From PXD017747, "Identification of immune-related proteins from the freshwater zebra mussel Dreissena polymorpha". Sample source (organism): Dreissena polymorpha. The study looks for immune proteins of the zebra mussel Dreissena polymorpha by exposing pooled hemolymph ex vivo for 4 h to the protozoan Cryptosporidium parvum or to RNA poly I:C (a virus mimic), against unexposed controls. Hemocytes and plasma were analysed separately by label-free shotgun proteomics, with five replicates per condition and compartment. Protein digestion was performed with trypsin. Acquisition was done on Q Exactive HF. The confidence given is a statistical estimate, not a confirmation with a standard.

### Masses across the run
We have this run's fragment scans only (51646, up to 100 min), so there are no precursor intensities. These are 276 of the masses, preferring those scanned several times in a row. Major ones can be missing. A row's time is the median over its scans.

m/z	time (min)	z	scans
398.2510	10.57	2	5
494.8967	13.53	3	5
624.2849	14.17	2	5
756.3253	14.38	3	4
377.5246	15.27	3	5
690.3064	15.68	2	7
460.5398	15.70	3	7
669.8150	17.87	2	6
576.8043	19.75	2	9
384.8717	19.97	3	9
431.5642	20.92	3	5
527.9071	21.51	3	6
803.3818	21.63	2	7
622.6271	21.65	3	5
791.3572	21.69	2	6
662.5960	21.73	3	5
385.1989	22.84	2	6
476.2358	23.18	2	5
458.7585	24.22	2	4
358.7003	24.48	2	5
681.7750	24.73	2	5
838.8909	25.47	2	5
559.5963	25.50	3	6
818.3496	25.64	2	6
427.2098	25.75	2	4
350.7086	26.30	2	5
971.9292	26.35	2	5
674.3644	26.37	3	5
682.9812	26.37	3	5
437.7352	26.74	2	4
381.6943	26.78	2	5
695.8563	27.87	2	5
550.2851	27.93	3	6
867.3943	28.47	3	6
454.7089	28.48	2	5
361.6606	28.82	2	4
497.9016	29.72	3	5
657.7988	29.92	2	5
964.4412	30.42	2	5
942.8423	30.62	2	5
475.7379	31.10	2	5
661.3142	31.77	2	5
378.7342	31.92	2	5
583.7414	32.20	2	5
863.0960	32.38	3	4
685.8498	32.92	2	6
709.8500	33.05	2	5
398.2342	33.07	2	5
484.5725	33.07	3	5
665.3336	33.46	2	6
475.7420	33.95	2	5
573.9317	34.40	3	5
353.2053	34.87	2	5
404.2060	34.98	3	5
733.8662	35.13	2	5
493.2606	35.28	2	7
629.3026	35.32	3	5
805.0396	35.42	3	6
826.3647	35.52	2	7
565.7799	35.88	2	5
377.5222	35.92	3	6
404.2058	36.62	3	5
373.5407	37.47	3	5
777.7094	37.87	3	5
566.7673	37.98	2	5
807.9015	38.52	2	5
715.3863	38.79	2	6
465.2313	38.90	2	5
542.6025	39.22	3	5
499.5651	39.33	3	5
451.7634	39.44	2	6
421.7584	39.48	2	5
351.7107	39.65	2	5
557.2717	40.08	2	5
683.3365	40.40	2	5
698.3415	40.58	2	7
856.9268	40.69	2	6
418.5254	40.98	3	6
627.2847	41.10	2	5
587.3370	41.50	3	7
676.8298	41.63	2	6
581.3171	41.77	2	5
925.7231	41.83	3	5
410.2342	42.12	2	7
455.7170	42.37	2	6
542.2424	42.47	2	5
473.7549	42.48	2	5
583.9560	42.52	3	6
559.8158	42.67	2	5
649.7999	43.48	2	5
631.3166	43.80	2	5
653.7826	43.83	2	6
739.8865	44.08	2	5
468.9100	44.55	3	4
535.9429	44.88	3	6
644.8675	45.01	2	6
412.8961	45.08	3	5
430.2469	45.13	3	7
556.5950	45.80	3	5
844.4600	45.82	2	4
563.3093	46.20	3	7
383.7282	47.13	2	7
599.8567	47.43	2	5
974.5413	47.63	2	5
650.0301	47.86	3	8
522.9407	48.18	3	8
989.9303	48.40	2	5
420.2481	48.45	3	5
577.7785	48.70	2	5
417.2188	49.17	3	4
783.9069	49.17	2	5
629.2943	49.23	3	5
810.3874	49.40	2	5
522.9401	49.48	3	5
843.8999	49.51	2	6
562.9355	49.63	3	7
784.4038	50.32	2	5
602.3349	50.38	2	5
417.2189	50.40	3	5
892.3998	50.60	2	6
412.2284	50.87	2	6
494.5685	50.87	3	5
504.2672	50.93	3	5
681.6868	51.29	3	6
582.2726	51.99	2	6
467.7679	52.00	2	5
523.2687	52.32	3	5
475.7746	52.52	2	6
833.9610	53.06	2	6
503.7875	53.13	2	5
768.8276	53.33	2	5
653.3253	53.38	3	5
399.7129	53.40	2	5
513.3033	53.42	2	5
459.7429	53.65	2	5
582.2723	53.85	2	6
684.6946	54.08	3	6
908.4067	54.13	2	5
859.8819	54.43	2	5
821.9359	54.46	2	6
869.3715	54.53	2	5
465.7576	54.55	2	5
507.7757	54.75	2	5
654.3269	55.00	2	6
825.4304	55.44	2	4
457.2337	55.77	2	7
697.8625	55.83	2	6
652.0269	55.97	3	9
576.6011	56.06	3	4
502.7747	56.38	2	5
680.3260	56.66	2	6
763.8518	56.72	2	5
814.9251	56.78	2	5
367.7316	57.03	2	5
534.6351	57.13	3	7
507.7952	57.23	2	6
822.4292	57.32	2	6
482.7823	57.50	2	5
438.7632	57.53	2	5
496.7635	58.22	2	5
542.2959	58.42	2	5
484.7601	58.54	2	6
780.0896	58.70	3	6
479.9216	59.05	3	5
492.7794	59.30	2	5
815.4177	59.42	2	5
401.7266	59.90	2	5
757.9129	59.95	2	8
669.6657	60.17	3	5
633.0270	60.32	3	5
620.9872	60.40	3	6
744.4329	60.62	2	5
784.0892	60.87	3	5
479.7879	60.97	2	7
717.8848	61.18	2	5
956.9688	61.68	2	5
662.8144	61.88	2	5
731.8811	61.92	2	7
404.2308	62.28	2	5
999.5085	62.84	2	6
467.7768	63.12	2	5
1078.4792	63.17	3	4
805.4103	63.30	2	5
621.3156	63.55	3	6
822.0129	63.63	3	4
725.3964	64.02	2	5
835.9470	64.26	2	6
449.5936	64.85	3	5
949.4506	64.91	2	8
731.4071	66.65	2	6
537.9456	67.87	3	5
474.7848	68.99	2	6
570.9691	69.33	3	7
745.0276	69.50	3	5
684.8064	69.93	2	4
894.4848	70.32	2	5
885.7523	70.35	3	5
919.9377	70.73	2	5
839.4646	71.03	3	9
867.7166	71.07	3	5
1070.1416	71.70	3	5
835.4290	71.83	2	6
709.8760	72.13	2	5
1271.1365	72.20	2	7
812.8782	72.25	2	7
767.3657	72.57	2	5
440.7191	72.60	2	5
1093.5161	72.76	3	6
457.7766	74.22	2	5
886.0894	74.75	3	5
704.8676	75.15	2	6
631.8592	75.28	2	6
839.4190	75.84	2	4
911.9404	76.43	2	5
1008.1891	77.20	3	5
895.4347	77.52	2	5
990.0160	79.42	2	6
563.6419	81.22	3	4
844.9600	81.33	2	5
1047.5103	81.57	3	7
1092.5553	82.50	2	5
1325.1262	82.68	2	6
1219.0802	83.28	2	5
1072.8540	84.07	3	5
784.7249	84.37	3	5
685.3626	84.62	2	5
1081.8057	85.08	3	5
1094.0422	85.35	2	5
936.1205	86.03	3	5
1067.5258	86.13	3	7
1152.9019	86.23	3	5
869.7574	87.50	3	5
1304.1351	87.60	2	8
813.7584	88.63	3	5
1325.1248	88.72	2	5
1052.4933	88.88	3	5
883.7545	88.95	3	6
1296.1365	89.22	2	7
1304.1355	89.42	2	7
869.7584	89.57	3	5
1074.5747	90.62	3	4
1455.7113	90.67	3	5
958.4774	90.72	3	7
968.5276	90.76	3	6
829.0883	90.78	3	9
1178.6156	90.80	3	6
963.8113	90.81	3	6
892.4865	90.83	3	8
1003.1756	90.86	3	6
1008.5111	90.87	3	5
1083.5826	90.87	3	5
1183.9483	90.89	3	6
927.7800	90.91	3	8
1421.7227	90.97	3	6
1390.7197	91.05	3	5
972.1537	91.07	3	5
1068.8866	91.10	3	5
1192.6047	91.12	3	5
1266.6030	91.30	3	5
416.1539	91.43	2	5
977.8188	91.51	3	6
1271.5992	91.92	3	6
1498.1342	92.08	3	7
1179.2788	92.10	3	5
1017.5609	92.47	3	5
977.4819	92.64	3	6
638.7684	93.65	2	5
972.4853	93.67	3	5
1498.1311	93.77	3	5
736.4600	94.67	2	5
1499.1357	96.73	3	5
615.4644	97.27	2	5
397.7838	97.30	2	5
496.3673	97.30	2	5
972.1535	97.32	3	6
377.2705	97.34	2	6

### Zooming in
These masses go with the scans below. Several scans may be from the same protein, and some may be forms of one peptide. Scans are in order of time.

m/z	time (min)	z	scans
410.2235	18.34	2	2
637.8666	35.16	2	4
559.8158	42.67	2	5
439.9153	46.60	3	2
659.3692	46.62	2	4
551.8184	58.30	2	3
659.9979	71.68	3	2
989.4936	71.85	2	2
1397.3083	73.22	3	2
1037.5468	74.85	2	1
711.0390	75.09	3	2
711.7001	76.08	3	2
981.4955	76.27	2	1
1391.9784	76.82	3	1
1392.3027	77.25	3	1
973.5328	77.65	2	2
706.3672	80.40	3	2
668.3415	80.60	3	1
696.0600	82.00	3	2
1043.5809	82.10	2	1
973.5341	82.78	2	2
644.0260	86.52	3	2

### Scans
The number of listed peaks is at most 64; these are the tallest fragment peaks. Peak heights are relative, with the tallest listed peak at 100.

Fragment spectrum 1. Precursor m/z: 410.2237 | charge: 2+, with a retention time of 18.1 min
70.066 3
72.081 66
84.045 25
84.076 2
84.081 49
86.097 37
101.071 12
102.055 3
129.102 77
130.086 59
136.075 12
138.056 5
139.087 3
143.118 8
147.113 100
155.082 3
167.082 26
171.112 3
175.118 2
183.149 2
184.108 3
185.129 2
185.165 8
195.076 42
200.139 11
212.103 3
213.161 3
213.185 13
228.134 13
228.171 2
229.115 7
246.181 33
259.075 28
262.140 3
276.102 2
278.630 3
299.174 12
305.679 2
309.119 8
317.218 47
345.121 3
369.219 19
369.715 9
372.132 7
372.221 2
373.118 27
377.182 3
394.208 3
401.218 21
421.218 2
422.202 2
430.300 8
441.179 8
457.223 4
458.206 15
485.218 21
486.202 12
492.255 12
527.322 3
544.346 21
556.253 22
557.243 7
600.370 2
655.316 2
Annotation: y1+ 147.113, y2+ 246.181, y3+ 317.218, y4+ 430.300, y5+ 544.346, b2+ 276.102, y1-H2O+ 129.102, y1-NH3+ 130.086, y2-H2O+ 228.171, y5-NH3+ 527.322, b2-CH4SO+ 212.103, b2-NH3+ 259.075, b3-H2O+ 372.132, b3-NH3+ 373.118, b4-H2O+ 485.218, b4-NH3+ 486.202, b5-H2O+ 556.253, b5-NH3+ 557.243, a1+ 101.071, p-H2O++ 401.218, int(AV-CO) 143.118, int(AV) 171.112, int(IA) 185.129, int(NI-CO) 200.139, int(NI) 228.134, int(NIA) 299.174, imm(V) 72.081, imm(Q-NH3) 84.045, imm(K-NH3) 84.081, imm(L/I) 86.097
Putative peptide: QM[+15.9949]NIAVK (0.99)

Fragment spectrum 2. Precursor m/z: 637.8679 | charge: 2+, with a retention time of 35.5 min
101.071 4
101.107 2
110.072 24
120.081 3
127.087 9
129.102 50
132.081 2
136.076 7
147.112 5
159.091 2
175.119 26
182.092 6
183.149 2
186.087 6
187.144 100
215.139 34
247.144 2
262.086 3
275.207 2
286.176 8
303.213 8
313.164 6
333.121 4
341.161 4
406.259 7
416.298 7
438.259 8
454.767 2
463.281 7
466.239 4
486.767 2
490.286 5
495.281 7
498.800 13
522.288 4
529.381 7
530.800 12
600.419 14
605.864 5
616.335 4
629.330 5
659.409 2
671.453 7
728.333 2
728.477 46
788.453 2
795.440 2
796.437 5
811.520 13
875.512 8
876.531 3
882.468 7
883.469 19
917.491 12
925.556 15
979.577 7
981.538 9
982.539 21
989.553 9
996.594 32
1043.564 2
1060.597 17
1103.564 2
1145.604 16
Annotation: y1+ 175.119, y2+ 303.213, y3+ 416.298, y4+ 529.381, y5+ 600.419, y6+ 671.453, y7+ 728.477, y8+ 875.512, y8++ 438.259, y9+ 989.553, y9++ 495.281, y10+ 1060.597, y10++ 530.800, b2+ 215.139, b3+ 286.176, y8-CH4SO++ 406.259, y9-CH4SO+ 925.556, y9-CH4SO++ 463.281, y9-NH3++ 486.767, y10-CH4SO+ 996.594, y10-NH3+ 1043.564, y10-CH4SO++ 498.800, y10-NH3++ 522.288, b8-H2O+ 728.333, b9-CH4SO+ 795.440, a2+ 187.144, p-CH4SO++ 605.864, int(AN) 186.087, int(NM[+15.9949]) 262.086, int(ANM[+15.9949]) 333.121, imm(K) 101.107
Putative peptide: TIANM[+15.9949]GAALIKR (0.99)

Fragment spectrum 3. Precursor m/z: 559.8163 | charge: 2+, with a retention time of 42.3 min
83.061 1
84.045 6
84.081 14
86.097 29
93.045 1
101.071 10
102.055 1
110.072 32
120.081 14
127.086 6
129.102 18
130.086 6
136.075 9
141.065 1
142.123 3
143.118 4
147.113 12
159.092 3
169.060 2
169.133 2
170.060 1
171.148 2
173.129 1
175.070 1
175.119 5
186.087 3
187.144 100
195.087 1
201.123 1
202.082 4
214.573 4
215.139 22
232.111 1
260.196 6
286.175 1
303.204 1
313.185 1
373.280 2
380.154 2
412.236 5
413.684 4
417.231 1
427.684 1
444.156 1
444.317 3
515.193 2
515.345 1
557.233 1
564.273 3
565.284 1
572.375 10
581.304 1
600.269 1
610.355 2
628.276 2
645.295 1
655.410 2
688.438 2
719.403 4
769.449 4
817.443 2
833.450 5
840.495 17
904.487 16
Against scan 2, the neutral mass is about 156.10 Da lighter. Shared peaks include that scan's b2+ and b3+. Shifted by that mass: scan 2's y2+ to 147.113 (y1+ here), y3+ to 260.196 (y2+ here), y4+ to 373.280 (y3+ here), y5+ to 444.317 (y4+ here), y7+ to 572.375 (y6+ here).
Annotation: y1+ 147.113, y2+ 260.196, y3+ 373.280, y4+ 444.317, y6+ 572.375, y7+ 719.403, y8+ 833.450, y8++ 417.231, y9+ 904.487, b2+ 215.139, b3+ 286.175, y1-H2O+ 129.102, y1-NH3+ 130.086, y7-CH4SO+ 655.410, y8-CH4SO+ 769.449, y9-CH4SO+ 840.495, a2+ 187.144, int(AN) 186.087, int(GAAL) 313.185, imm(K-NH3) 84.081, imm(L/I) 86.097
Putative peptide: TIANM[+15.9949]GAALIK (0.99)

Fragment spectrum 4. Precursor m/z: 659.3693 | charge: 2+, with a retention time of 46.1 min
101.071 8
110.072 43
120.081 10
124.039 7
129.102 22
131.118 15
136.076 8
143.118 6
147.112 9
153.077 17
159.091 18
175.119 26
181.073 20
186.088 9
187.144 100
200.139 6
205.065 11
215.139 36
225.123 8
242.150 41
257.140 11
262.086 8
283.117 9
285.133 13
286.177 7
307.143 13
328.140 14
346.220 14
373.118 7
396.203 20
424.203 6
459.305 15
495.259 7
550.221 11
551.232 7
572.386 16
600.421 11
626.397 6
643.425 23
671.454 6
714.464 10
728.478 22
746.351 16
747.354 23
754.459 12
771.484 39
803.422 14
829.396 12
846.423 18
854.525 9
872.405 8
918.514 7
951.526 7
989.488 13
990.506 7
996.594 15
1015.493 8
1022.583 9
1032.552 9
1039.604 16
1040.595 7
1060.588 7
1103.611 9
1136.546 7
Compared with scan 2, the neutral mass is about 43.00 Da heavier. Shared peaks include that scan's b2+, b3+ and y1+. Moved by the same mass: scan 2's y2+ to 346.220, y3+ to 459.305, y4+ to 572.386, y5+ to 643.425, y6+ to 714.464.
Annotation: y1+ 175.119, y2+ 346.220, y3+ 459.305, y4+ 572.386, y5+ 643.425, y6+ 714.464, y7+ 771.484, y8+ 918.514, b2+ 215.139, b3+ 286.177, b8+ 746.351, y5-NH3+ 626.397, y7-NH3+ 754.459, y8-CH4SO+ 854.525, y10-CH4SO+ 1039.604, a2+ 187.144
Putative peptide: TIANM[+15.9949]GAALIK[+43.0058]R (0.90)

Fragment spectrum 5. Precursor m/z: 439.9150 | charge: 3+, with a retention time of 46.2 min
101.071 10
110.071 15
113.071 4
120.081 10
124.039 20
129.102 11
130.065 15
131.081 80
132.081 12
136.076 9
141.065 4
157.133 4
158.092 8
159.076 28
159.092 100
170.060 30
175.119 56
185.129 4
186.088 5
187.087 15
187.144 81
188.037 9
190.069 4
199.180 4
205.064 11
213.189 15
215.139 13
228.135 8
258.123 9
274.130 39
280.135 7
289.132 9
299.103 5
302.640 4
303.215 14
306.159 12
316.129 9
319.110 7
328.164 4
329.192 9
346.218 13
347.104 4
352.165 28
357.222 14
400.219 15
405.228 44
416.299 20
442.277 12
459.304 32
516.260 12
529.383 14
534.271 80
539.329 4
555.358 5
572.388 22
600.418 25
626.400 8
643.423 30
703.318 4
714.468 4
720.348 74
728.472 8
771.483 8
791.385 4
The same neutral mass as scan 4, at another charge and at about the same time. Shared peaks include scan 4's b2+, y1+, y2+, y3+, y4+, y5+, y6+ and y7+.
Annotation: y1+ 175.119, y2+ 346.218, y3+ 459.304, y4+ 572.388, y5+ 643.423, y6+ 714.468, y7+ 771.483, b2+ 215.139, b4+ 400.219, y1-NH3+ 158.092, y2-NH3+ 329.192, y3-NH3+ 442.277, y4-NH3+ 555.358, y5-NH3+ 626.400, a2+ 187.144
Putative peptide: TIANM[+15.9949]GAALIK[+43.0058]R (0.90)

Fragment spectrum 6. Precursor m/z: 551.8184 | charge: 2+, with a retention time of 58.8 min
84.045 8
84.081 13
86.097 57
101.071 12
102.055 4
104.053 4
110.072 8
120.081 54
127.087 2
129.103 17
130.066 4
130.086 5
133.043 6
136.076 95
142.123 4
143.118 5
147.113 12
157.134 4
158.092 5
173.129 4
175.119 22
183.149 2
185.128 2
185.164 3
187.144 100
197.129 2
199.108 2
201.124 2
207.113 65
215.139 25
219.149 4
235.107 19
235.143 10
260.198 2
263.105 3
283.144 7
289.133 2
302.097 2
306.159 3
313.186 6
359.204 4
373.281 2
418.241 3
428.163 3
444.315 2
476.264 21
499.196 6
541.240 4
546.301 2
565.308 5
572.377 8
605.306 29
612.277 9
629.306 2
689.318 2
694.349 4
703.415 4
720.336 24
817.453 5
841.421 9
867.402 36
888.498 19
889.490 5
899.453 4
Against scan 3, this peptide measures about 16.00 Da lighter. Recurring here: scan 3's b2+, y1+, y2+, y3+, y4+ and y6+. Moved by the same mass: scan 3's y7+ to 703.415, y8+ to 817.453, y9+ to 888.498.
Annotation: y1+ 147.113, y2+ 260.198, y3+ 373.281, y4+ 444.315, y6+ 572.377, y7+ 703.415, y8+ 817.453, y9+ 888.498, b2+ 215.139, y1-H2O+ 129.103, y1-NH3+ 130.086, b2-H2O+ 197.129, a2+ 187.144, int(GAAL) 313.186, imm(K-NH3) 84.081, imm(L/I) 86.097, imm(M) 104.053
Putative peptide: TIANMGAALIK (0.99)

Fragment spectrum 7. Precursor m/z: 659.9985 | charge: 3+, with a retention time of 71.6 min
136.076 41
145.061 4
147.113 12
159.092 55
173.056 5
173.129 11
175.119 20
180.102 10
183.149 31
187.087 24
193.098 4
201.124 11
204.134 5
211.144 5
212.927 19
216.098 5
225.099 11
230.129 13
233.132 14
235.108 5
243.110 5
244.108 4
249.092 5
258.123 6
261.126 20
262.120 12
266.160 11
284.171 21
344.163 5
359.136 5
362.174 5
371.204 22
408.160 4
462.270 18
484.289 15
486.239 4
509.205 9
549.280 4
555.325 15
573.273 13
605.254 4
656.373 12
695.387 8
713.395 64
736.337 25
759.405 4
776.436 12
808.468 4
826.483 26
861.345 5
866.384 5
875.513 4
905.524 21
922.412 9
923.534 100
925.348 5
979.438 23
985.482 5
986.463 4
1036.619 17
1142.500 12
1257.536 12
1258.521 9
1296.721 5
Annotation: y1+ 147.113, y2+ 284.171, y3+ 371.204, y4+ 484.289, y5+ 555.325, y6+ 656.373, y7+ 713.395, y8+ 826.483, y9+ 923.534, y9++ 462.270, y10+ 1036.619, b2+ 173.056, y2-H2O+ 266.160, y7-H2O+ 695.387, y8-H2O+ 808.468, y9-H2O+ 905.524, b8-NH3+ 925.348, a2+ 145.061, int(LS-CO) 173.129, int(LP-CO) 183.149, int(LS) 201.124, int(LP) 211.144, int(NT) 216.098, int(SH) 225.099, int(M[+15.9949]L-CO) 233.132, int(TM[+15.9949]) 249.092, int(M[+15.9949]L) 261.126, int(FN) 262.120, int(TM[+15.9949]L-H2O) 344.163, int(TM[+15.9949]L) 362.174, int(M[+15.9949]LM[+15.9949]) 408.160
Putative peptide: GDFNTM[+15.9949]LM[+15.9949]LPLGTALSHK (0.99)
Likely interfering peptide: AWGYGWDYGWYSSSHR (3+, m/z 659.95): y1+ 175.119, b2+ 258.123, y4+ 486.239, y5+ 573.273, y6+ 736.337, y7+ 922.412, y8+ 979.438, y9+ 1142.500, y10+ 1257.536

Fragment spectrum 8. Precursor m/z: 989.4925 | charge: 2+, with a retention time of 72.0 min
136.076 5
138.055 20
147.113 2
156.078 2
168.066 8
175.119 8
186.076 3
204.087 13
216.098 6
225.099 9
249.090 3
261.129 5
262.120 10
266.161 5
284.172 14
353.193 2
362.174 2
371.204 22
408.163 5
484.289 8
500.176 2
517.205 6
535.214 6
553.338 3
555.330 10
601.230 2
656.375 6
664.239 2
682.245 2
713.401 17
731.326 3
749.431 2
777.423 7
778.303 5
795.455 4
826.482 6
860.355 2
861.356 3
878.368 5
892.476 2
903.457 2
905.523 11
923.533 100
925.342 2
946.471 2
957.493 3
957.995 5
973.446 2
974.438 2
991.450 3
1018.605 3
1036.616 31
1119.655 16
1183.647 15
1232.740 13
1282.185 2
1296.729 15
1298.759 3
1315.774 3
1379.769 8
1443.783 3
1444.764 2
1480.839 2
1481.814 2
The same neutral mass as scan 7, in a different charge state and at about the same time. Shared peaks include scan 7's y3+, y4+, y5+, y6+, y7+, y8+, y9+ and y10+.
Annotation: y1+ 147.113, y2+ 284.172, y3+ 371.204, y4+ 484.289, y5+ 555.330, y6+ 656.375, y7+ 713.401, y8+ 826.482, y9+ 923.533, y10+ 1036.616, y11+ 1183.647, y12+ 1296.729, y13+ 1443.783, y16++ 903.457, b5+ 535.214, b6+ 682.245, y2-H2O+ 266.161, y3-H2O+ 353.193, y9-H2O+ 905.523, y10-H2O+ 1018.605, y11-CH4SO+ 1119.655, y12-CH4SO+ 1232.740, y13-CH4SO+ 1379.769, b5-H2O+ 517.205, b6-H2O+ 664.239, b7-NH3+ 778.303, b8-CH4SO+ 878.368, b8-NH3+ 925.342, p-CH4SO++ 957.493, int(NT) 216.098, int(SH) 225.099, int(TM[+15.9949]) 249.090, int(M[+15.9949]L) 261.129, int(FN) 262.120, int(TM[+15.9949]L) 362.174, int(M[+15.9949]LM[+15.9949]) 408.163, int(PLGTAL) 553.338, p-CH4SO++ isotope 957.995
Putative peptide: GDFNTM[+15.9949]LM[+15.9949]LPLGTALSHK (0.99)

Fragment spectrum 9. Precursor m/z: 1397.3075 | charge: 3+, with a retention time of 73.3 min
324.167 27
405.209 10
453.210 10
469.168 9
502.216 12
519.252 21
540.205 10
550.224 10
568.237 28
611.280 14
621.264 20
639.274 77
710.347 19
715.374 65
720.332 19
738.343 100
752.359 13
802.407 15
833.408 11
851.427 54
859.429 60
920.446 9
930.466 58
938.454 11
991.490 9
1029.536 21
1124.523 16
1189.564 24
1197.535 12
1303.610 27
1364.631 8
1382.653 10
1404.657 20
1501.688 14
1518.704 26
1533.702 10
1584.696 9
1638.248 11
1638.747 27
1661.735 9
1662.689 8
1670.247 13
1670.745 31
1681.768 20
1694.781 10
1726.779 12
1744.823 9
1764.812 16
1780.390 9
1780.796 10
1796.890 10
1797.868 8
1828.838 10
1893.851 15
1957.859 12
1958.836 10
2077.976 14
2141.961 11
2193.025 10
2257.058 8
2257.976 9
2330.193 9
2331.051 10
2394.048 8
Annotation: y3+ 405.209, y4+ 519.252, y6+ 715.374, y7+ 802.407, y8+ 859.429, y9+ 930.466, y10+ 1029.536, y11+ 1189.564, y12+ 1303.610, y13+ 1404.657, y14+ 1518.704, y15+ 1681.768, y19+ 2141.961, y21+ 2394.048, y21++ 1197.535, y28++ 1533.702, y31++ 1670.247, y32++ 1726.779, b3+ 324.167, b4+ 453.210, b5+ 568.237, b6+ 639.274, b7+ 738.343, b8+ 851.427, b9+ 938.454, b11+ 1124.523, y17-CH4SO+ 1893.851, y19-CH4SO+ 2077.976, y31-CH4SO++ 1638.248, y31-NH3++ 1661.735, b5-H2O+ 550.224, b6-H2O+ 621.264, b7-H2O+ 720.332, b9-H2O+ 920.446, b10-H2O+ 991.490, a6+ 611.280, a7+ 710.347, int(HSED) 469.168, y31-CH4SO++ isotope 1638.747, y31++ isotope 1670.745
Putative peptide: VHSEDAVISADSSTGQVIHDALEM[+15.9949]YNTNC[+57.0215]VAGSPVNTER (0.98)

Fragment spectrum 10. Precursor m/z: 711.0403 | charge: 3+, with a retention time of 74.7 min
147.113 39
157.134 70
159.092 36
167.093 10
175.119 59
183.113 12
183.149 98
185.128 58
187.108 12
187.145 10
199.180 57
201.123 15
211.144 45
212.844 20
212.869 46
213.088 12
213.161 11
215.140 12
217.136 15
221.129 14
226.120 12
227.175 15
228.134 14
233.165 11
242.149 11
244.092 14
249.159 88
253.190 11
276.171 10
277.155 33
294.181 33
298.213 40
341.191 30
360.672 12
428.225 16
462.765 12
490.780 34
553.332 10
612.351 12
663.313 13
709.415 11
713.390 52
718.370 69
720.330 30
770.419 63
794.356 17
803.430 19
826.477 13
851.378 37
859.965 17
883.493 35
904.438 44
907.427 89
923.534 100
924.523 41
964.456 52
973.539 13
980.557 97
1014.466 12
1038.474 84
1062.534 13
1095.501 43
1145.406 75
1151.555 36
Annotation: y1+ 147.113, y2+ 341.191, y3+ 428.225, y5+ 612.351, y6+ 713.390, y7+ 770.419, y8+ 883.493, y9+ 980.557, y9++ 490.780, b6+ 663.313, b7+ 794.356, b8+ 907.427, b9+ 1038.474, b10+ 1151.555, int(PLGTAL) 553.332
Putative peptide: KGDFNTMLMLPLGTALSH[+57.0215]K (0.85)

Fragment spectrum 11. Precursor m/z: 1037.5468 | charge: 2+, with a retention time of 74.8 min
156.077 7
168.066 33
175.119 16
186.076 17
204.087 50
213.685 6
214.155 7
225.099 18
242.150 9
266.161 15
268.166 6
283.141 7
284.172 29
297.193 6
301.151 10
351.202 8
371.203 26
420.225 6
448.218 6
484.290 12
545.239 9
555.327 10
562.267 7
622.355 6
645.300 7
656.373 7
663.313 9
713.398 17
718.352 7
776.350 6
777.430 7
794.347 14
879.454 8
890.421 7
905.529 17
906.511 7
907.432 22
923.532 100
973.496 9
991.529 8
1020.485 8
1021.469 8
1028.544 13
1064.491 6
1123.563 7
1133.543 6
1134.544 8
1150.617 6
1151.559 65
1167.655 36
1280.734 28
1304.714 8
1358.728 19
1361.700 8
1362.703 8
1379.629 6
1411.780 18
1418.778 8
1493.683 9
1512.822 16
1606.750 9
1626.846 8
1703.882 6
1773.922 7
Compared with scan 10, the neutral mass is about 57.02 Da lighter. The peaks in common include scan 10's b6+, b7+, b8+ and b10+. Moved by the same mass: that scan's y2+ to 284.172, y3+ to 371.203, y5+ to 555.327, y6+ to 656.373, y7+ to 713.398.
Annotation: y2+ 284.172, y3+ 371.203, y4+ 484.290, y5+ 555.327, y6+ 656.373, y7+ 713.398, y9+ 923.532, y11+ 1167.655, y12+ 1280.734, y13+ 1411.780, y14+ 1512.822, y15+ 1626.846, y16+ 1773.922, y18++ 973.496, b3+ 301.151, b4+ 448.218, b5+ 562.267, b6+ 663.313, b7+ 794.347, b8+ 907.432, b10+ 1151.559, b12+ 1361.700, b16+ 1703.882, y2-H2O+ 266.161, y9-H2O+ 905.529, y9-NH3+ 906.511, y11-NH3+ 1150.617, b3-H2O+ 283.141, b5-NH3+ 545.239, b6-H2O+ 645.300, b7-H2O+ 776.350, b8-NH3+ 890.421, b10-H2O+ 1133.543, b10-NH3+ 1134.544, a4+ 420.225, a10+ 1123.563, p-H2O++ 1028.544, int(SH) 225.099, int(PLG) 268.166, b12+ isotope 1362.703
Putative peptide: KGDFNTMLMLPLGTALSHK (0.99)

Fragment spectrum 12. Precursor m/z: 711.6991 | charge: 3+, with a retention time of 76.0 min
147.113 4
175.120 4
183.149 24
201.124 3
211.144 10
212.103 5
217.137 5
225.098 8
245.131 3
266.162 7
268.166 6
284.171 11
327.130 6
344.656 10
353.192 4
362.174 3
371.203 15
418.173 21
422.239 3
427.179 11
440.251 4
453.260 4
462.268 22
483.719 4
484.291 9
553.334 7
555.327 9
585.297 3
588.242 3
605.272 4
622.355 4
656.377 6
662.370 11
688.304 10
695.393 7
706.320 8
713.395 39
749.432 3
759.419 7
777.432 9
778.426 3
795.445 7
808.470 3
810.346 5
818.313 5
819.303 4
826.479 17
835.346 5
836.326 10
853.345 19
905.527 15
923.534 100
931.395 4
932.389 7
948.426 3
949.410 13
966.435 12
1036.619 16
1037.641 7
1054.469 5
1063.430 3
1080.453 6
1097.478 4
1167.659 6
Against scan 11, this peptide measures about 59.00 Da heavier. Shared peaks include scan 11's y2+, y3+, y4+, y5+, y6+, y7+, y9+ and y11+. Moved by the same mass: that scan's b7+ to 853.345, b8+ to 966.435.
Annotation: y1+ 147.113, y2+ 284.171, y3+ 371.203, y4+ 484.291, y5+ 555.327, y6+ 656.377, y7+ 713.395, y8+ 826.479, y9+ 923.534, y9++ 462.268, y10+ 1036.619, y11+ 1167.659, b5+ 605.272, b6+ 706.320, b7+ 853.345, b7++ 427.179, b8+ 966.435, b8++ 483.719, b9+ 1097.478, y2-H2O+ 266.162, y3-H2O+ 353.192, y7-H2O+ 695.393, y8-H2O+ 808.470, y9-H2O+ 905.527, y9-H2O++ 453.260, b2-NH3+ 212.103, b3-NH3+ 327.130, b5-NH3+ 588.242, b6-H2O+ 688.304, b6-H2O++ 344.656, b7-H2O+ 835.346, b7-NH3+ 836.326, b7-H2O++ 418.173, b8-H2O+ 948.426, b8-NH3+ 949.410, b9-NH3+ 1080.453, int(LP-CO) 183.149, int(LS) 201.124, int(LP) 211.144, int(LM-CO) 217.137, int(SH) 225.098, int(LM) 245.131, int(PLG) 268.166, int(TM[+15.9949]L) 362.174, int(PLGTA) 440.251, int(PLGTAL) 553.334
Putative peptide: [+43.0058]-KGDFNTM[+15.9949]LMLPLGTALSHK (0.90)

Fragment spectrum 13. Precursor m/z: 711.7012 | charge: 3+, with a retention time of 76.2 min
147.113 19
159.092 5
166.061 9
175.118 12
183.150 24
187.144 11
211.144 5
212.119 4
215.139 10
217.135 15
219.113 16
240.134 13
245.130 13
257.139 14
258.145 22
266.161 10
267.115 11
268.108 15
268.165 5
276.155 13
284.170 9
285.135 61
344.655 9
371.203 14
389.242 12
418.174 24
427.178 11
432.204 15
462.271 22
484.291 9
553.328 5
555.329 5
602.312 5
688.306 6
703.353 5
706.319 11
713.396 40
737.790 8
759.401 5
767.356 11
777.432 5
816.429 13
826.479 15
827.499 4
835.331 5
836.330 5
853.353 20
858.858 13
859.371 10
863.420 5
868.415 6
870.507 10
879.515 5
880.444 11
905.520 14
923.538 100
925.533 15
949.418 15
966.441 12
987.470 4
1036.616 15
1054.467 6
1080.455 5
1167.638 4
The same precursor as scan 12 and at about the same time. The peaks in common include that scan's y4+, y5+, y7+, y8+, y9+, y9++, y10+ and y11+.
Annotation: y1+ 147.113, y2+ 284.170, y3+ 371.203, y4+ 484.291, y5+ 555.329, y7+ 713.396, y8+ 826.479, y9+ 923.538, y9++ 462.271, y10+ 1036.616, y11+ 1167.638, b6+ 706.319, b7+ 853.353, b7++ 427.178, b8+ 966.441, y2-H2O+ 266.161, y9-H2O+ 905.520, b6-H2O+ 688.306, b6-H2O++ 344.655, b7-H2O+ 835.331, b7-NH3+ 836.330, b7-H2O++ 418.174, b8-NH3+ 949.418, b9-NH3+ 1080.455, int(LP-CO) 183.150, int(LP) 211.144, int(PLG) 268.165
Putative peptide: [+43.0058]-KGDFNTM[+15.9949]LMLPLGTALSHK (0.85)

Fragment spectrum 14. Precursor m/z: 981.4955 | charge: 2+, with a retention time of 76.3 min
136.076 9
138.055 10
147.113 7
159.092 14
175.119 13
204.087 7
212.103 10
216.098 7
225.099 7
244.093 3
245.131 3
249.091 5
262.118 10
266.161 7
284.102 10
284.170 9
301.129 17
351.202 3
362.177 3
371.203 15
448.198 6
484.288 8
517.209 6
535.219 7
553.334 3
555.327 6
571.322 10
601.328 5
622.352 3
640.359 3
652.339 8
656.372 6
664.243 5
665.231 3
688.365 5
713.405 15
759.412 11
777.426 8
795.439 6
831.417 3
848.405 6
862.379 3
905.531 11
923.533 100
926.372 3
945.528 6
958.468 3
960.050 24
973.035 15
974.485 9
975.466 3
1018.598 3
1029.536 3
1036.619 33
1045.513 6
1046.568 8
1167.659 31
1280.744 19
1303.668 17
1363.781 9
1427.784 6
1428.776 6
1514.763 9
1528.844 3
Compared with scan 8, this peptide measures about 15.99 Da lighter. Shared peaks include that scan's y2+, y3+, y4+, y5+, y6+, y7+, y9+ and y10+. Shifted by that mass: that scan's y11+ to 1167.659, y12+ to 1280.744, y13+ to 1427.784.
Annotation: y1+ 147.113, y2+ 284.170, y3+ 371.203, y4+ 484.288, y5+ 555.327, y6+ 656.372, y7+ 713.405, y9+ 923.533, y10+ 1036.619, y11+ 1167.659, y12+ 1280.744, y13+ 1427.784, y14+ 1528.844, b5+ 535.219, b8+ 926.372, y2-H2O+ 266.161, y9-H2O+ 905.531, y10-H2O+ 1018.598, y13-CH4SO+ 1363.781, b5-H2O+ 517.209, b6-H2O+ 664.243, b6-NH3+ 665.231, b8-CH4SO+ 862.379, b9-CH4SO+ 975.466, int(NT) 216.098, int(SH) 225.099, int(LM) 245.131, int(TM[+15.9949]) 249.091, int(FN) 262.118, int(TM[+15.9949]L) 362.177, int(PLGTAL) 553.334, y13+ isotope 1428.776
Putative peptide: GDFNTM[+15.9949]LMLPLGTALSHK (0.99)

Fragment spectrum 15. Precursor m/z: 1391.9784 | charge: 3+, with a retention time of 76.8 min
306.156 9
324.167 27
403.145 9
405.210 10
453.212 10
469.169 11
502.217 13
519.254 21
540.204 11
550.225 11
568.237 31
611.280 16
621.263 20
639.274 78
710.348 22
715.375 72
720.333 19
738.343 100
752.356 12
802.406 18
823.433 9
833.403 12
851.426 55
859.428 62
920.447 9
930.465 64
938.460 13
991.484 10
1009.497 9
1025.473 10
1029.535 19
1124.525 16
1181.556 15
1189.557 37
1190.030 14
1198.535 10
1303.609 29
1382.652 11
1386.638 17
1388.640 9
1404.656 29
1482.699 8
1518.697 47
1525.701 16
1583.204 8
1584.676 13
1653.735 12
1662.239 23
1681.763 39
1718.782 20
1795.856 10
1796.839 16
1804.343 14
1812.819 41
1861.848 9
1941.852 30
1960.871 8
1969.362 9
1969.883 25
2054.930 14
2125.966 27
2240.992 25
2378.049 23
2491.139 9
Relative to scan 9, the neutral mass is about 15.99 Da lighter. Shared peaks include that scan's y8+, y9+, y10+, y11+, y12+, y13+, y14+ and y15+. Moved by the same mass, divided by the ion's charge: that scan's y19+ to 2125.966, y21+ to 2378.049, y28++ to 1525.701, y31++ to 1662.239, y32++ to 1718.782.
Annotation: y3+ 405.210, y4+ 519.254, y6+ 715.375, y7+ 802.406, y8+ 859.428, y9+ 930.465, y10+ 1029.535, y11+ 1189.557, y12+ 1303.609, y13+ 1404.656, y14+ 1518.697, y15+ 1681.763, y17+ 1941.852, y18+ 2054.930, y19+ 2125.966, y20+ 2240.992, y21+ 2378.049, y22+ 2491.139, y28++ 1525.701, y29++ 1583.204, y31++ 1662.239, y32++ 1718.782, b3+ 324.167, b4+ 453.212, b5+ 568.237, b6+ 639.274, b7+ 738.343, b8+ 851.426, b9+ 938.460, b10+ 1009.497, b11+ 1124.525, b23++ 1181.556, y13-H2O+ 1386.638, y31-NH3++ 1653.735, y37-NH3++ 1960.871, b3-H2O+ 306.156, b5-H2O+ 550.225, b6-H2O+ 621.263, b7-H2O+ 720.333, b9-H2O+ 920.447, b10-H2O+ 991.484, a6+ 611.280, a7+ 710.348, a8+ 823.433, int(SEDA) 403.145, int(HSED) 469.169
Putative peptide: VHSEDAVISADSSTGQVIHDALEMYNTNC[+57.0215]VAGSPVNTER (0.98)

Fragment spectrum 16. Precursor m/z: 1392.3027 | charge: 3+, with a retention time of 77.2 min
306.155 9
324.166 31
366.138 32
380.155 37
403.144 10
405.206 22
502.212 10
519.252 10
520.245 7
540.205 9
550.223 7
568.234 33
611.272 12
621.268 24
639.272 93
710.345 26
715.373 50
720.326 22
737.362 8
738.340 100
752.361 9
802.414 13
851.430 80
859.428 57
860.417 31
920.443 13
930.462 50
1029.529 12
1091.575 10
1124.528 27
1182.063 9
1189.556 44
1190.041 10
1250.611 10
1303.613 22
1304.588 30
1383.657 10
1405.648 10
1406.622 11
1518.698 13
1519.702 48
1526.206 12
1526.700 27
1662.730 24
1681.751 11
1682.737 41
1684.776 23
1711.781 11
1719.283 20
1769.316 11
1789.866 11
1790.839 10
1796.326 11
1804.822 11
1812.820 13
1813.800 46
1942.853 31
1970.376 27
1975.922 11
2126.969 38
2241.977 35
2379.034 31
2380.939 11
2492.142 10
Against scan 15, this peptide measures about 0.97 Da heavier. Shared peaks include that scan's y3+, y4+, y6+, y7+, y8+, y9+, y10+ and y11+. Shifted by that mass: scan 15's y12+ to 1304.588, y13+ to 1405.648, y14+ to 1519.702, y15+ to 1682.737, y17+ to 1942.853.
Annotation: y3+ 405.206, y4+ 519.252, y6+ 715.373, y7+ 802.414, y8+ 859.428, y9+ 930.462, y10+ 1029.529, y11+ 1189.556, y12+ 1304.588, y13+ 1405.648, y14+ 1519.702, y15+ 1682.737, y16+ 1813.800, y17+ 1942.853, y19+ 2126.969, y20+ 2241.977, y21+ 2379.034, y21++ 1190.041, y22+ 2492.142, y28++ 1526.206, y31++ 1662.730, y32++ 1719.283, b3+ 324.166, b5+ 568.234, b6+ 639.272, b7+ 738.340, b8+ 851.430, b11+ 1124.528, b3-H2O+ 306.155, b5-H2O+ 550.223, b6-H2O+ 621.268, b7-H2O+ 720.326, b9-H2O+ 920.443, a7+ 710.345, int(SEDA) 403.144, y28++ isotope 1526.700
Putative peptide: VHSEDAVISADSSTGQVIHDALEMYNTN[+0.9840]C[+57.0215]VAGSPVNTER (0.95)

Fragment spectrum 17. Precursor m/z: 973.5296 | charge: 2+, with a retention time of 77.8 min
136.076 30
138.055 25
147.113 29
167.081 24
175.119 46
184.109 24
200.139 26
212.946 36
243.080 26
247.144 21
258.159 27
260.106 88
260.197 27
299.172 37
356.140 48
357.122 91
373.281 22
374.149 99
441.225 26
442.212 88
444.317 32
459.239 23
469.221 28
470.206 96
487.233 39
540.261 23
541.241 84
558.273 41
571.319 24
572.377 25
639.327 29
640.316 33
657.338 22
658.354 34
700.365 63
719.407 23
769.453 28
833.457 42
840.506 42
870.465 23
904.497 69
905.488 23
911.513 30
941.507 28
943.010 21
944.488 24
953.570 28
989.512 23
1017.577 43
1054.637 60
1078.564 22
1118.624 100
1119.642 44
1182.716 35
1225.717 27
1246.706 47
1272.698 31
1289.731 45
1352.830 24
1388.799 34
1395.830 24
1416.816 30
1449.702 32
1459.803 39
Compared with scan 3, this peptide measures about 827.43 Da heavier. Shared peaks include scan 3's y1+, y2+, y3+, y4+, y6+, y7+, y8+ and y9+.
Annotation: y1+ 147.113, y2+ 260.197, y3+ 373.281, y4+ 444.317, y6+ 572.377, y7+ 719.407, y8+ 833.457, y9+ 904.497, y10+ 1017.577, y11+ 1118.624, y12+ 1289.731, y13+ 1388.799, b2+ 260.106, b3+ 374.149, b4+ 487.233, b5+ 558.273, b6+ 657.338, y8-CH4SO+ 769.453, y12-NH3+ 1272.698, y14-CH4SO+ 1395.830, b2-NH3+ 243.080, b3-H2O+ 356.140, b3-NH3+ 357.122, b4-H2O+ 469.221, b4-NH3+ 470.206, b5-H2O+ 540.261, b5-NH3+ 541.241, b6-H2O+ 639.327, b6-NH3+ 640.316, a4+ 459.239, int(NIA) 299.172
Putative peptide: QMNIAVK[+43.0058]TIANM[+15.9949]GAALIK (0.90)

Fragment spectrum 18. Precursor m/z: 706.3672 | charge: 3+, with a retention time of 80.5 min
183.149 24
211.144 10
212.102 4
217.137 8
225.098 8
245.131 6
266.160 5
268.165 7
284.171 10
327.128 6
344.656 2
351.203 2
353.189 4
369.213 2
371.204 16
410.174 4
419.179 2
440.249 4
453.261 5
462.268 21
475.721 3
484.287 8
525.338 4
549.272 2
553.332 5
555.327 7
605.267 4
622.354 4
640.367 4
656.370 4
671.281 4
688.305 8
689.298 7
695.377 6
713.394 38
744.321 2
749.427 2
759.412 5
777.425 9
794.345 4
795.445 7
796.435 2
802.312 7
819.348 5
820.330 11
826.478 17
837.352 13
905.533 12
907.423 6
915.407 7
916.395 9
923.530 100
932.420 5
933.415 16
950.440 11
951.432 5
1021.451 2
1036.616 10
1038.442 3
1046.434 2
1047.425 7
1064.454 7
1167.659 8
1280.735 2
Compared with scan 12, the neutral mass is about 16.00 Da lighter. Shared peaks include scan 12's y5+, y6+, y7+, y8+, y9+, y9++, y10+ and y11+. Moved by the same mass, divided by the ion's charge: that scan's b7+ to 837.352, b7++ to 419.179, b8+ to 950.440, b8++ to 475.721.
Annotation: y2+ 284.171, y3+ 371.204, y4+ 484.287, y5+ 555.327, y6+ 656.370, y7+ 713.394, y8+ 826.478, y9+ 923.530, y9++ 462.268, y10+ 1036.616, y11+ 1167.659, y12+ 1280.735, b5+ 605.267, b7+ 837.352, b7++ 419.179, b8+ 950.440, b8++ 475.721, y2-H2O+ 266.160, y3-H2O+ 353.189, y7-H2O+ 695.377, y9-H2O+ 905.533, y9-H2O++ 453.261, b2-NH3+ 212.102, b3-NH3+ 327.128, b6-H2O+ 688.305, b6-NH3+ 689.298, b6-H2O++ 344.656, b7-H2O+ 819.348, b7-NH3+ 820.330, b7-H2O++ 410.174, b8-H2O+ 932.420, b8-NH3+ 933.415, b9-NH3+ 1064.454, int(LP-CO) 183.149, int(LP) 211.144, int(ML-CO) 217.137, int(SH) 225.098, int(ML) 245.131, int(PLG) 268.165, int(PLGT) 369.213, int(PLGTA) 440.249, int(PLGTAL) 553.332
Putative peptide: [+43.0058]-KGDFNTMLMLPLGTALSHK (0.90)

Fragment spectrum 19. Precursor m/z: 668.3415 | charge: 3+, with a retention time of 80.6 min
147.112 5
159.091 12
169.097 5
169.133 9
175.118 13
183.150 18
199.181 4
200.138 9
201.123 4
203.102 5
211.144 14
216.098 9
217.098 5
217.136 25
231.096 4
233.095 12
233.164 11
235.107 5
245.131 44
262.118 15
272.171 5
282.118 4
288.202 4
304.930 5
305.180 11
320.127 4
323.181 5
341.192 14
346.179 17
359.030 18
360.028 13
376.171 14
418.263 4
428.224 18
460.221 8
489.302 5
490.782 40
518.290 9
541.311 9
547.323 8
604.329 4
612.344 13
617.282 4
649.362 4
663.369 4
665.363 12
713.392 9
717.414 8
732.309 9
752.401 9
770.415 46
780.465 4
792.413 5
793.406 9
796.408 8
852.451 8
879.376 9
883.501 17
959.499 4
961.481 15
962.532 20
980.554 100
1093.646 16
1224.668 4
Relative to scan 10, this peptide measures about 128.10 Da lighter. Shared peaks include scan 10's y2+, y3+, y5+, y6+, y7+, y8+, y9+ and y9++.
Annotation: y1+ 147.112, y2+ 341.192, y3+ 428.224, y4+ 541.311, y5+ 612.344, y6+ 713.392, y7+ 770.415, y8+ 883.501, y9+ 980.554, y9++ 490.782, y10+ 1093.646, y10++ 547.323, y11+ 1224.668, b3+ 320.127, y2-H2O+ 323.181, y7-H2O+ 752.401, y9-H2O+ 962.532, y11-NH3++ 604.329, int(LP-CO) 183.150, int(LS) 201.123, int(LP) 211.144, int(NT) 216.098, int(ML-CO) 217.136, int(TM) 233.095, int(ML) 245.131, int(FN) 262.118, int(SH[+57.0215]) 282.118, int(TML) 346.179, int(MLM) 376.171, int(NTML) 460.221
Putative peptide: GDFNTMLMLPLGTALSH[+57.0215]K (0.90)

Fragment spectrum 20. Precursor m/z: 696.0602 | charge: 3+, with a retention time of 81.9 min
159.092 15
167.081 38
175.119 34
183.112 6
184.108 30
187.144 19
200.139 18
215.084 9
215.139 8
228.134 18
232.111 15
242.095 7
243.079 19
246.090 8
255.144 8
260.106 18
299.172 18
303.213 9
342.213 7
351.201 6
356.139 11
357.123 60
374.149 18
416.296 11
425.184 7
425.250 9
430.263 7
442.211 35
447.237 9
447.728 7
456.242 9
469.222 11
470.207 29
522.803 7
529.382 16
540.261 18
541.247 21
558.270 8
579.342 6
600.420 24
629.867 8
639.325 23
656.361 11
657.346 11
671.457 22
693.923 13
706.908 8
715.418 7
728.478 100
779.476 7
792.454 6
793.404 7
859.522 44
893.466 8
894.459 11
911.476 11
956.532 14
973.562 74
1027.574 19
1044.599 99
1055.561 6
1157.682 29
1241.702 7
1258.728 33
Relative to scan 17, the neutral mass is about 140.11 Da heavier. Shared peaks include that scan's b2+, b3+ and b5+. Moved by the same mass: scan 17's y7+ to 859.522 (y8+ here), y8+ to 973.562 (y9+ here), y9+ to 1044.599 (y10+ here), y10+ to 1157.682 (y11+ here), y11+ to 1258.728 (y12+ here).
Annotation: y1+ 175.119, y2+ 303.213, y3+ 416.296, y4+ 529.382, y5+ 600.420, y6+ 671.457, y7+ 728.478, y8+ 859.522, y8++ 430.263, y9+ 973.562, y10+ 1044.599, y10++ 522.803, y11+ 1157.682, y11++ 579.342, y12+ 1258.728, y12++ 629.867, y13++ 715.418, b2+ 260.106, b3+ 374.149, b5+ 558.270, b18++ 956.532, y3-NH3++ 200.139, y10-NH3+ 1027.574, y12-NH3+ 1241.702, y13-NH3++ 706.908, b2-H2O+ 242.095, b2-NH3+ 243.079, b3-H2O+ 356.139, b3-NH3+ 357.123, b4-H2O+ 469.222, b4-NH3+ 470.207, b5-H2O+ 540.261, b5-NH3+ 541.247, b6-H2O+ 639.325, b8-H2O+ 911.476, b8-H2O++ 456.242, a2+ 232.111, int(TI-CO) 187.144, int(TI) 215.139, int(NI) 228.134, int(MN) 246.090, int(NIA) 299.172, int(AVK[+43.0058]) 342.213
Putative peptide: QMNIAVK[+43.0058]TIANMGAALIKR (0.90)

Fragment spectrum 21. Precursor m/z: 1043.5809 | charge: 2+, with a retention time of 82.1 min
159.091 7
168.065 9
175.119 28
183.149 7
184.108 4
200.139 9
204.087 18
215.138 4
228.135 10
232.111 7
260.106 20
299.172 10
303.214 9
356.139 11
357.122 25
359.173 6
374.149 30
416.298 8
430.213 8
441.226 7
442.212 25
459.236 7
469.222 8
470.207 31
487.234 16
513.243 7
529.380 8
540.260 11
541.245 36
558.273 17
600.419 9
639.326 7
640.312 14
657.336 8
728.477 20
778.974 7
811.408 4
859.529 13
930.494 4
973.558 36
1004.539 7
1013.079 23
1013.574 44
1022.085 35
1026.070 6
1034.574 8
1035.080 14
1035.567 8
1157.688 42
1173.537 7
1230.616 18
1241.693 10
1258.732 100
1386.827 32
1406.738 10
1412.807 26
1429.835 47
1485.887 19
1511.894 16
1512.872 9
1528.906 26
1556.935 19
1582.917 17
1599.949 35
Same neutral mass as scan 20, at another charge and at about the same time. Shared peaks include that scan's y3+, y4+, y5+, y7+, y8+, y9+, y11+ and y12+.
Annotation: y1+ 175.119, y2+ 303.214, y3+ 416.298, y4+ 529.380, y5+ 600.419, y7+ 728.477, y8+ 859.529, y9+ 973.558, y11+ 1157.688, y12+ 1258.732, y13+ 1429.835, y14+ 1528.906, y15+ 1599.949, b2+ 260.106, b3+ 374.149, b4+ 487.234, b5+ 558.273, b6+ 657.336, y12-NH3+ 1241.693, y13-NH3+ 1412.807, y14-NH3+ 1511.894, y15-NH3+ 1582.917, b3-H2O+ 356.139, b3-NH3+ 357.122, b4-H2O+ 469.222, b4-NH3+ 470.207, b5-H2O+ 540.260, b5-NH3+ 541.245, b6-H2O+ 639.326, b6-NH3+ 640.312, b7-NH3+ 811.408, a2+ 232.111, a4+ 459.236, p-H2O++ 1034.574, p-NH3++ 1035.080, int(NI-CO) 200.139, int(TI) 215.138, int(NI) 228.135, int(NIA) 299.172, int(MNI) 359.173, int(MNIA) 430.213
Putative peptide: QMNIAVK[+43.0058]TIANMGAALIKR (0.90)

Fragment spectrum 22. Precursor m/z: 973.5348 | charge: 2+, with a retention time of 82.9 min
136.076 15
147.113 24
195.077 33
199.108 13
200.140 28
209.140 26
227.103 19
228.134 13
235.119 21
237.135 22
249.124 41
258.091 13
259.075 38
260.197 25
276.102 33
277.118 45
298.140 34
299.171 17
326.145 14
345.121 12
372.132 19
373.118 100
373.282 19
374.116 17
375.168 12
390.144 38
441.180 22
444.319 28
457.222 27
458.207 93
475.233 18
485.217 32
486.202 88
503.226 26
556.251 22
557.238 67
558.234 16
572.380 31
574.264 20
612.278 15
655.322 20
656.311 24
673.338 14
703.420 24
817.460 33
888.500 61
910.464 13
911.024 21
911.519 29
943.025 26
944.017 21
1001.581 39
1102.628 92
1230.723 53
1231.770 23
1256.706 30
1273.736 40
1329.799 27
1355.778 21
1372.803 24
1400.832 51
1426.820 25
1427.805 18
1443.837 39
Same precursor as scan 17, but 5 min later. A modification may sit on another residue here, which would move the fragments between the two sites. Shared peaks include scan 17's y1+, y2+, y3+, y4+ and y6+.
Annotation: y1+ 147.113, y2+ 260.197, y3+ 373.282, y4+ 444.319, y6+ 572.380, y7+ 703.420, y8+ 817.460, y9+ 888.500, y10+ 1001.581, y11+ 1102.628, y12+ 1273.736, y13+ 1372.803, y14+ 1443.837, b2+ 276.102, b3+ 390.144, b4+ 503.226, b5+ 574.264, b6+ 673.338, y12-NH3+ 1256.706, y13-NH3+ 1355.778, y14-NH3+ 1426.820, b2-H2O+ 258.091, b2-NH3+ 259.075, b3-CH4SO+ 326.145, b3-H2O+ 372.132, b3-NH3+ 373.118, b4-H2O+ 485.217, b4-NH3+ 486.202, b5-H2O+ 556.251, b5-NH3+ 557.238, b6-H2O+ 655.322, b6-NH3+ 656.311, a4+ 475.233, int(NI-CO) 200.140, int(NI) 228.134, int(NIA) 299.171, int(M[+15.9949]NI) 375.168
Putative peptide: QM[+15.9949]NIAVK[+43.0058]TIANMGAALIK (0.90)

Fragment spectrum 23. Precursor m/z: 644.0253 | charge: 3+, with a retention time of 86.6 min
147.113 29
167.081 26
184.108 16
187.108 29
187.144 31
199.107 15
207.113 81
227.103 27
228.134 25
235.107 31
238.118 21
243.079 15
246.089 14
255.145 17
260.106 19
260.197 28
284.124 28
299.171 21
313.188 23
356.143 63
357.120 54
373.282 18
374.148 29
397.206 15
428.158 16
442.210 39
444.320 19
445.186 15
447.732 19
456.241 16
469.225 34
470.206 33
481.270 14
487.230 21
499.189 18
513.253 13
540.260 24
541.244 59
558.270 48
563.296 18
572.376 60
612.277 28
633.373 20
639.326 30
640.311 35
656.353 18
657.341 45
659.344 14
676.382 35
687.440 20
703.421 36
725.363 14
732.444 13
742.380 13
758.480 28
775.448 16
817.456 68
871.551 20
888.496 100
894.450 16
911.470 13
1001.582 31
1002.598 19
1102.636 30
Annotation: nothing assigned
Putative peptide: unassigned

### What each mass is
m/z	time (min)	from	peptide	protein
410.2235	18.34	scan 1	QM[+15.9949]NIAVK	Vitellogenin domain-containing protein (A0A9D4BFA6)
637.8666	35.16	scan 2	TIANM[+15.9949]GAALIKR	Vitellogenin domain-containing protein (A0A9D4BFA6)
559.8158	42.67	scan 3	TIANM[+15.9949]GAALIK	Vitellogenin domain-containing protein (A0A9D4BFA6)
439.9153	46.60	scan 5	TIANM[+15.9949]GAALIK[+43.0058]R	Vitellogenin domain-containing protein (A0A9D4BFA6)
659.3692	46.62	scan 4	TIANM[+15.9949]GAALIK[+43.0058]R	Vitellogenin domain-containing protein (A0A9D4BFA6)
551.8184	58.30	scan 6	TIANMGAALIK	Vitellogenin domain-containing protein (A0A9D4BFA6)
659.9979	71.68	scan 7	GDFNTM[+15.9949]LM[+15.9949]LPLGTALSHK	Vitellogenin domain-containing protein (A0A9D4BFA6)
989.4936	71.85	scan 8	GDFNTM[+15.9949]LM[+15.9949]LPLGTALSHK	Vitellogenin domain-containing protein (A0A9D4BFA6)
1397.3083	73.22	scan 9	VHSEDAVISADSSTGQVIHDALEM[+15.9949]YNTNC[+57.0215]VAGSPVNTER	Vitellogenin domain-containing protein (A0A9D4BFA6)
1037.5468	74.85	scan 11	KGDFNTMLMLPLGTALSHK	Vitellogenin domain-containing protein (A0A9D4BFA6)
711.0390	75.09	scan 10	KGDFNTMLMLPLGTALSH[+57.0215]K	Vitellogenin domain-containing protein (A0A9D4BFA6)
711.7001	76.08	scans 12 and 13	[+43.0058]-KGDFNTM[+15.9949]LMLPLGTALSHK	Vitellogenin domain-containing protein (A0A9D4BFA6)
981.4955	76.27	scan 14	GDFNTM[+15.9949]LMLPLGTALSHK	Vitellogenin domain-containing protein (A0A9D4BFA6)
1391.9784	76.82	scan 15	VHSEDAVISADSSTGQVIHDALEMYNTNC[+57.0215]VAGSPVNTER	Vitellogenin domain-containing protein (A0A9D4BFA6)
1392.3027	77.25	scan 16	VHSEDAVISADSSTGQVIHDALEMYNTN[+0.9840]C[+57.0215]VAGSPVNTER	Vitellogenin domain-containing protein (A0A9D4BFA6)
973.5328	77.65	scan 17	QMNIAVK[+43.0058]TIANM[+15.9949]GAALIK	Vitellogenin domain-containing protein (A0A9D4BFA6)
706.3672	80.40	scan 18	[+43.0058]-KGDFNTMLMLPLGTALSHK	Vitellogenin domain-containing protein (A0A9D4BFA6)
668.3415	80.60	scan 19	GDFNTMLMLPLGTALSH[+57.0215]K	Vitellogenin domain-containing protein (A0A9D4BFA6)
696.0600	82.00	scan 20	QMNIAVK[+43.0058]TIANMGAALIKR	Vitellogenin domain-containing protein (A0A9D4BFA6)
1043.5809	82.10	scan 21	QMNIAVK[+43.0058]TIANMGAALIKR	Vitellogenin domain-containing protein (A0A9D4BFA6)
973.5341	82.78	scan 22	QM[+15.9949]NIAVK[+43.0058]TIANMGAALIK	Vitellogenin domain-containing protein (A0A9D4BFA6)
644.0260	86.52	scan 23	unassigned	-

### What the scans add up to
- Scans 1, 2, 3, 4, 5, 6, 7, 8, 9, 10, 11, 12, 13, 14, 15, 16, 17, 18, 19, 20, 21 and 22: 8 peptides of Vitellogenin domain-containing protein (DPMN_192633, A0A9D4BFA6). These scans cover residues 452-528 of its 1555 residues.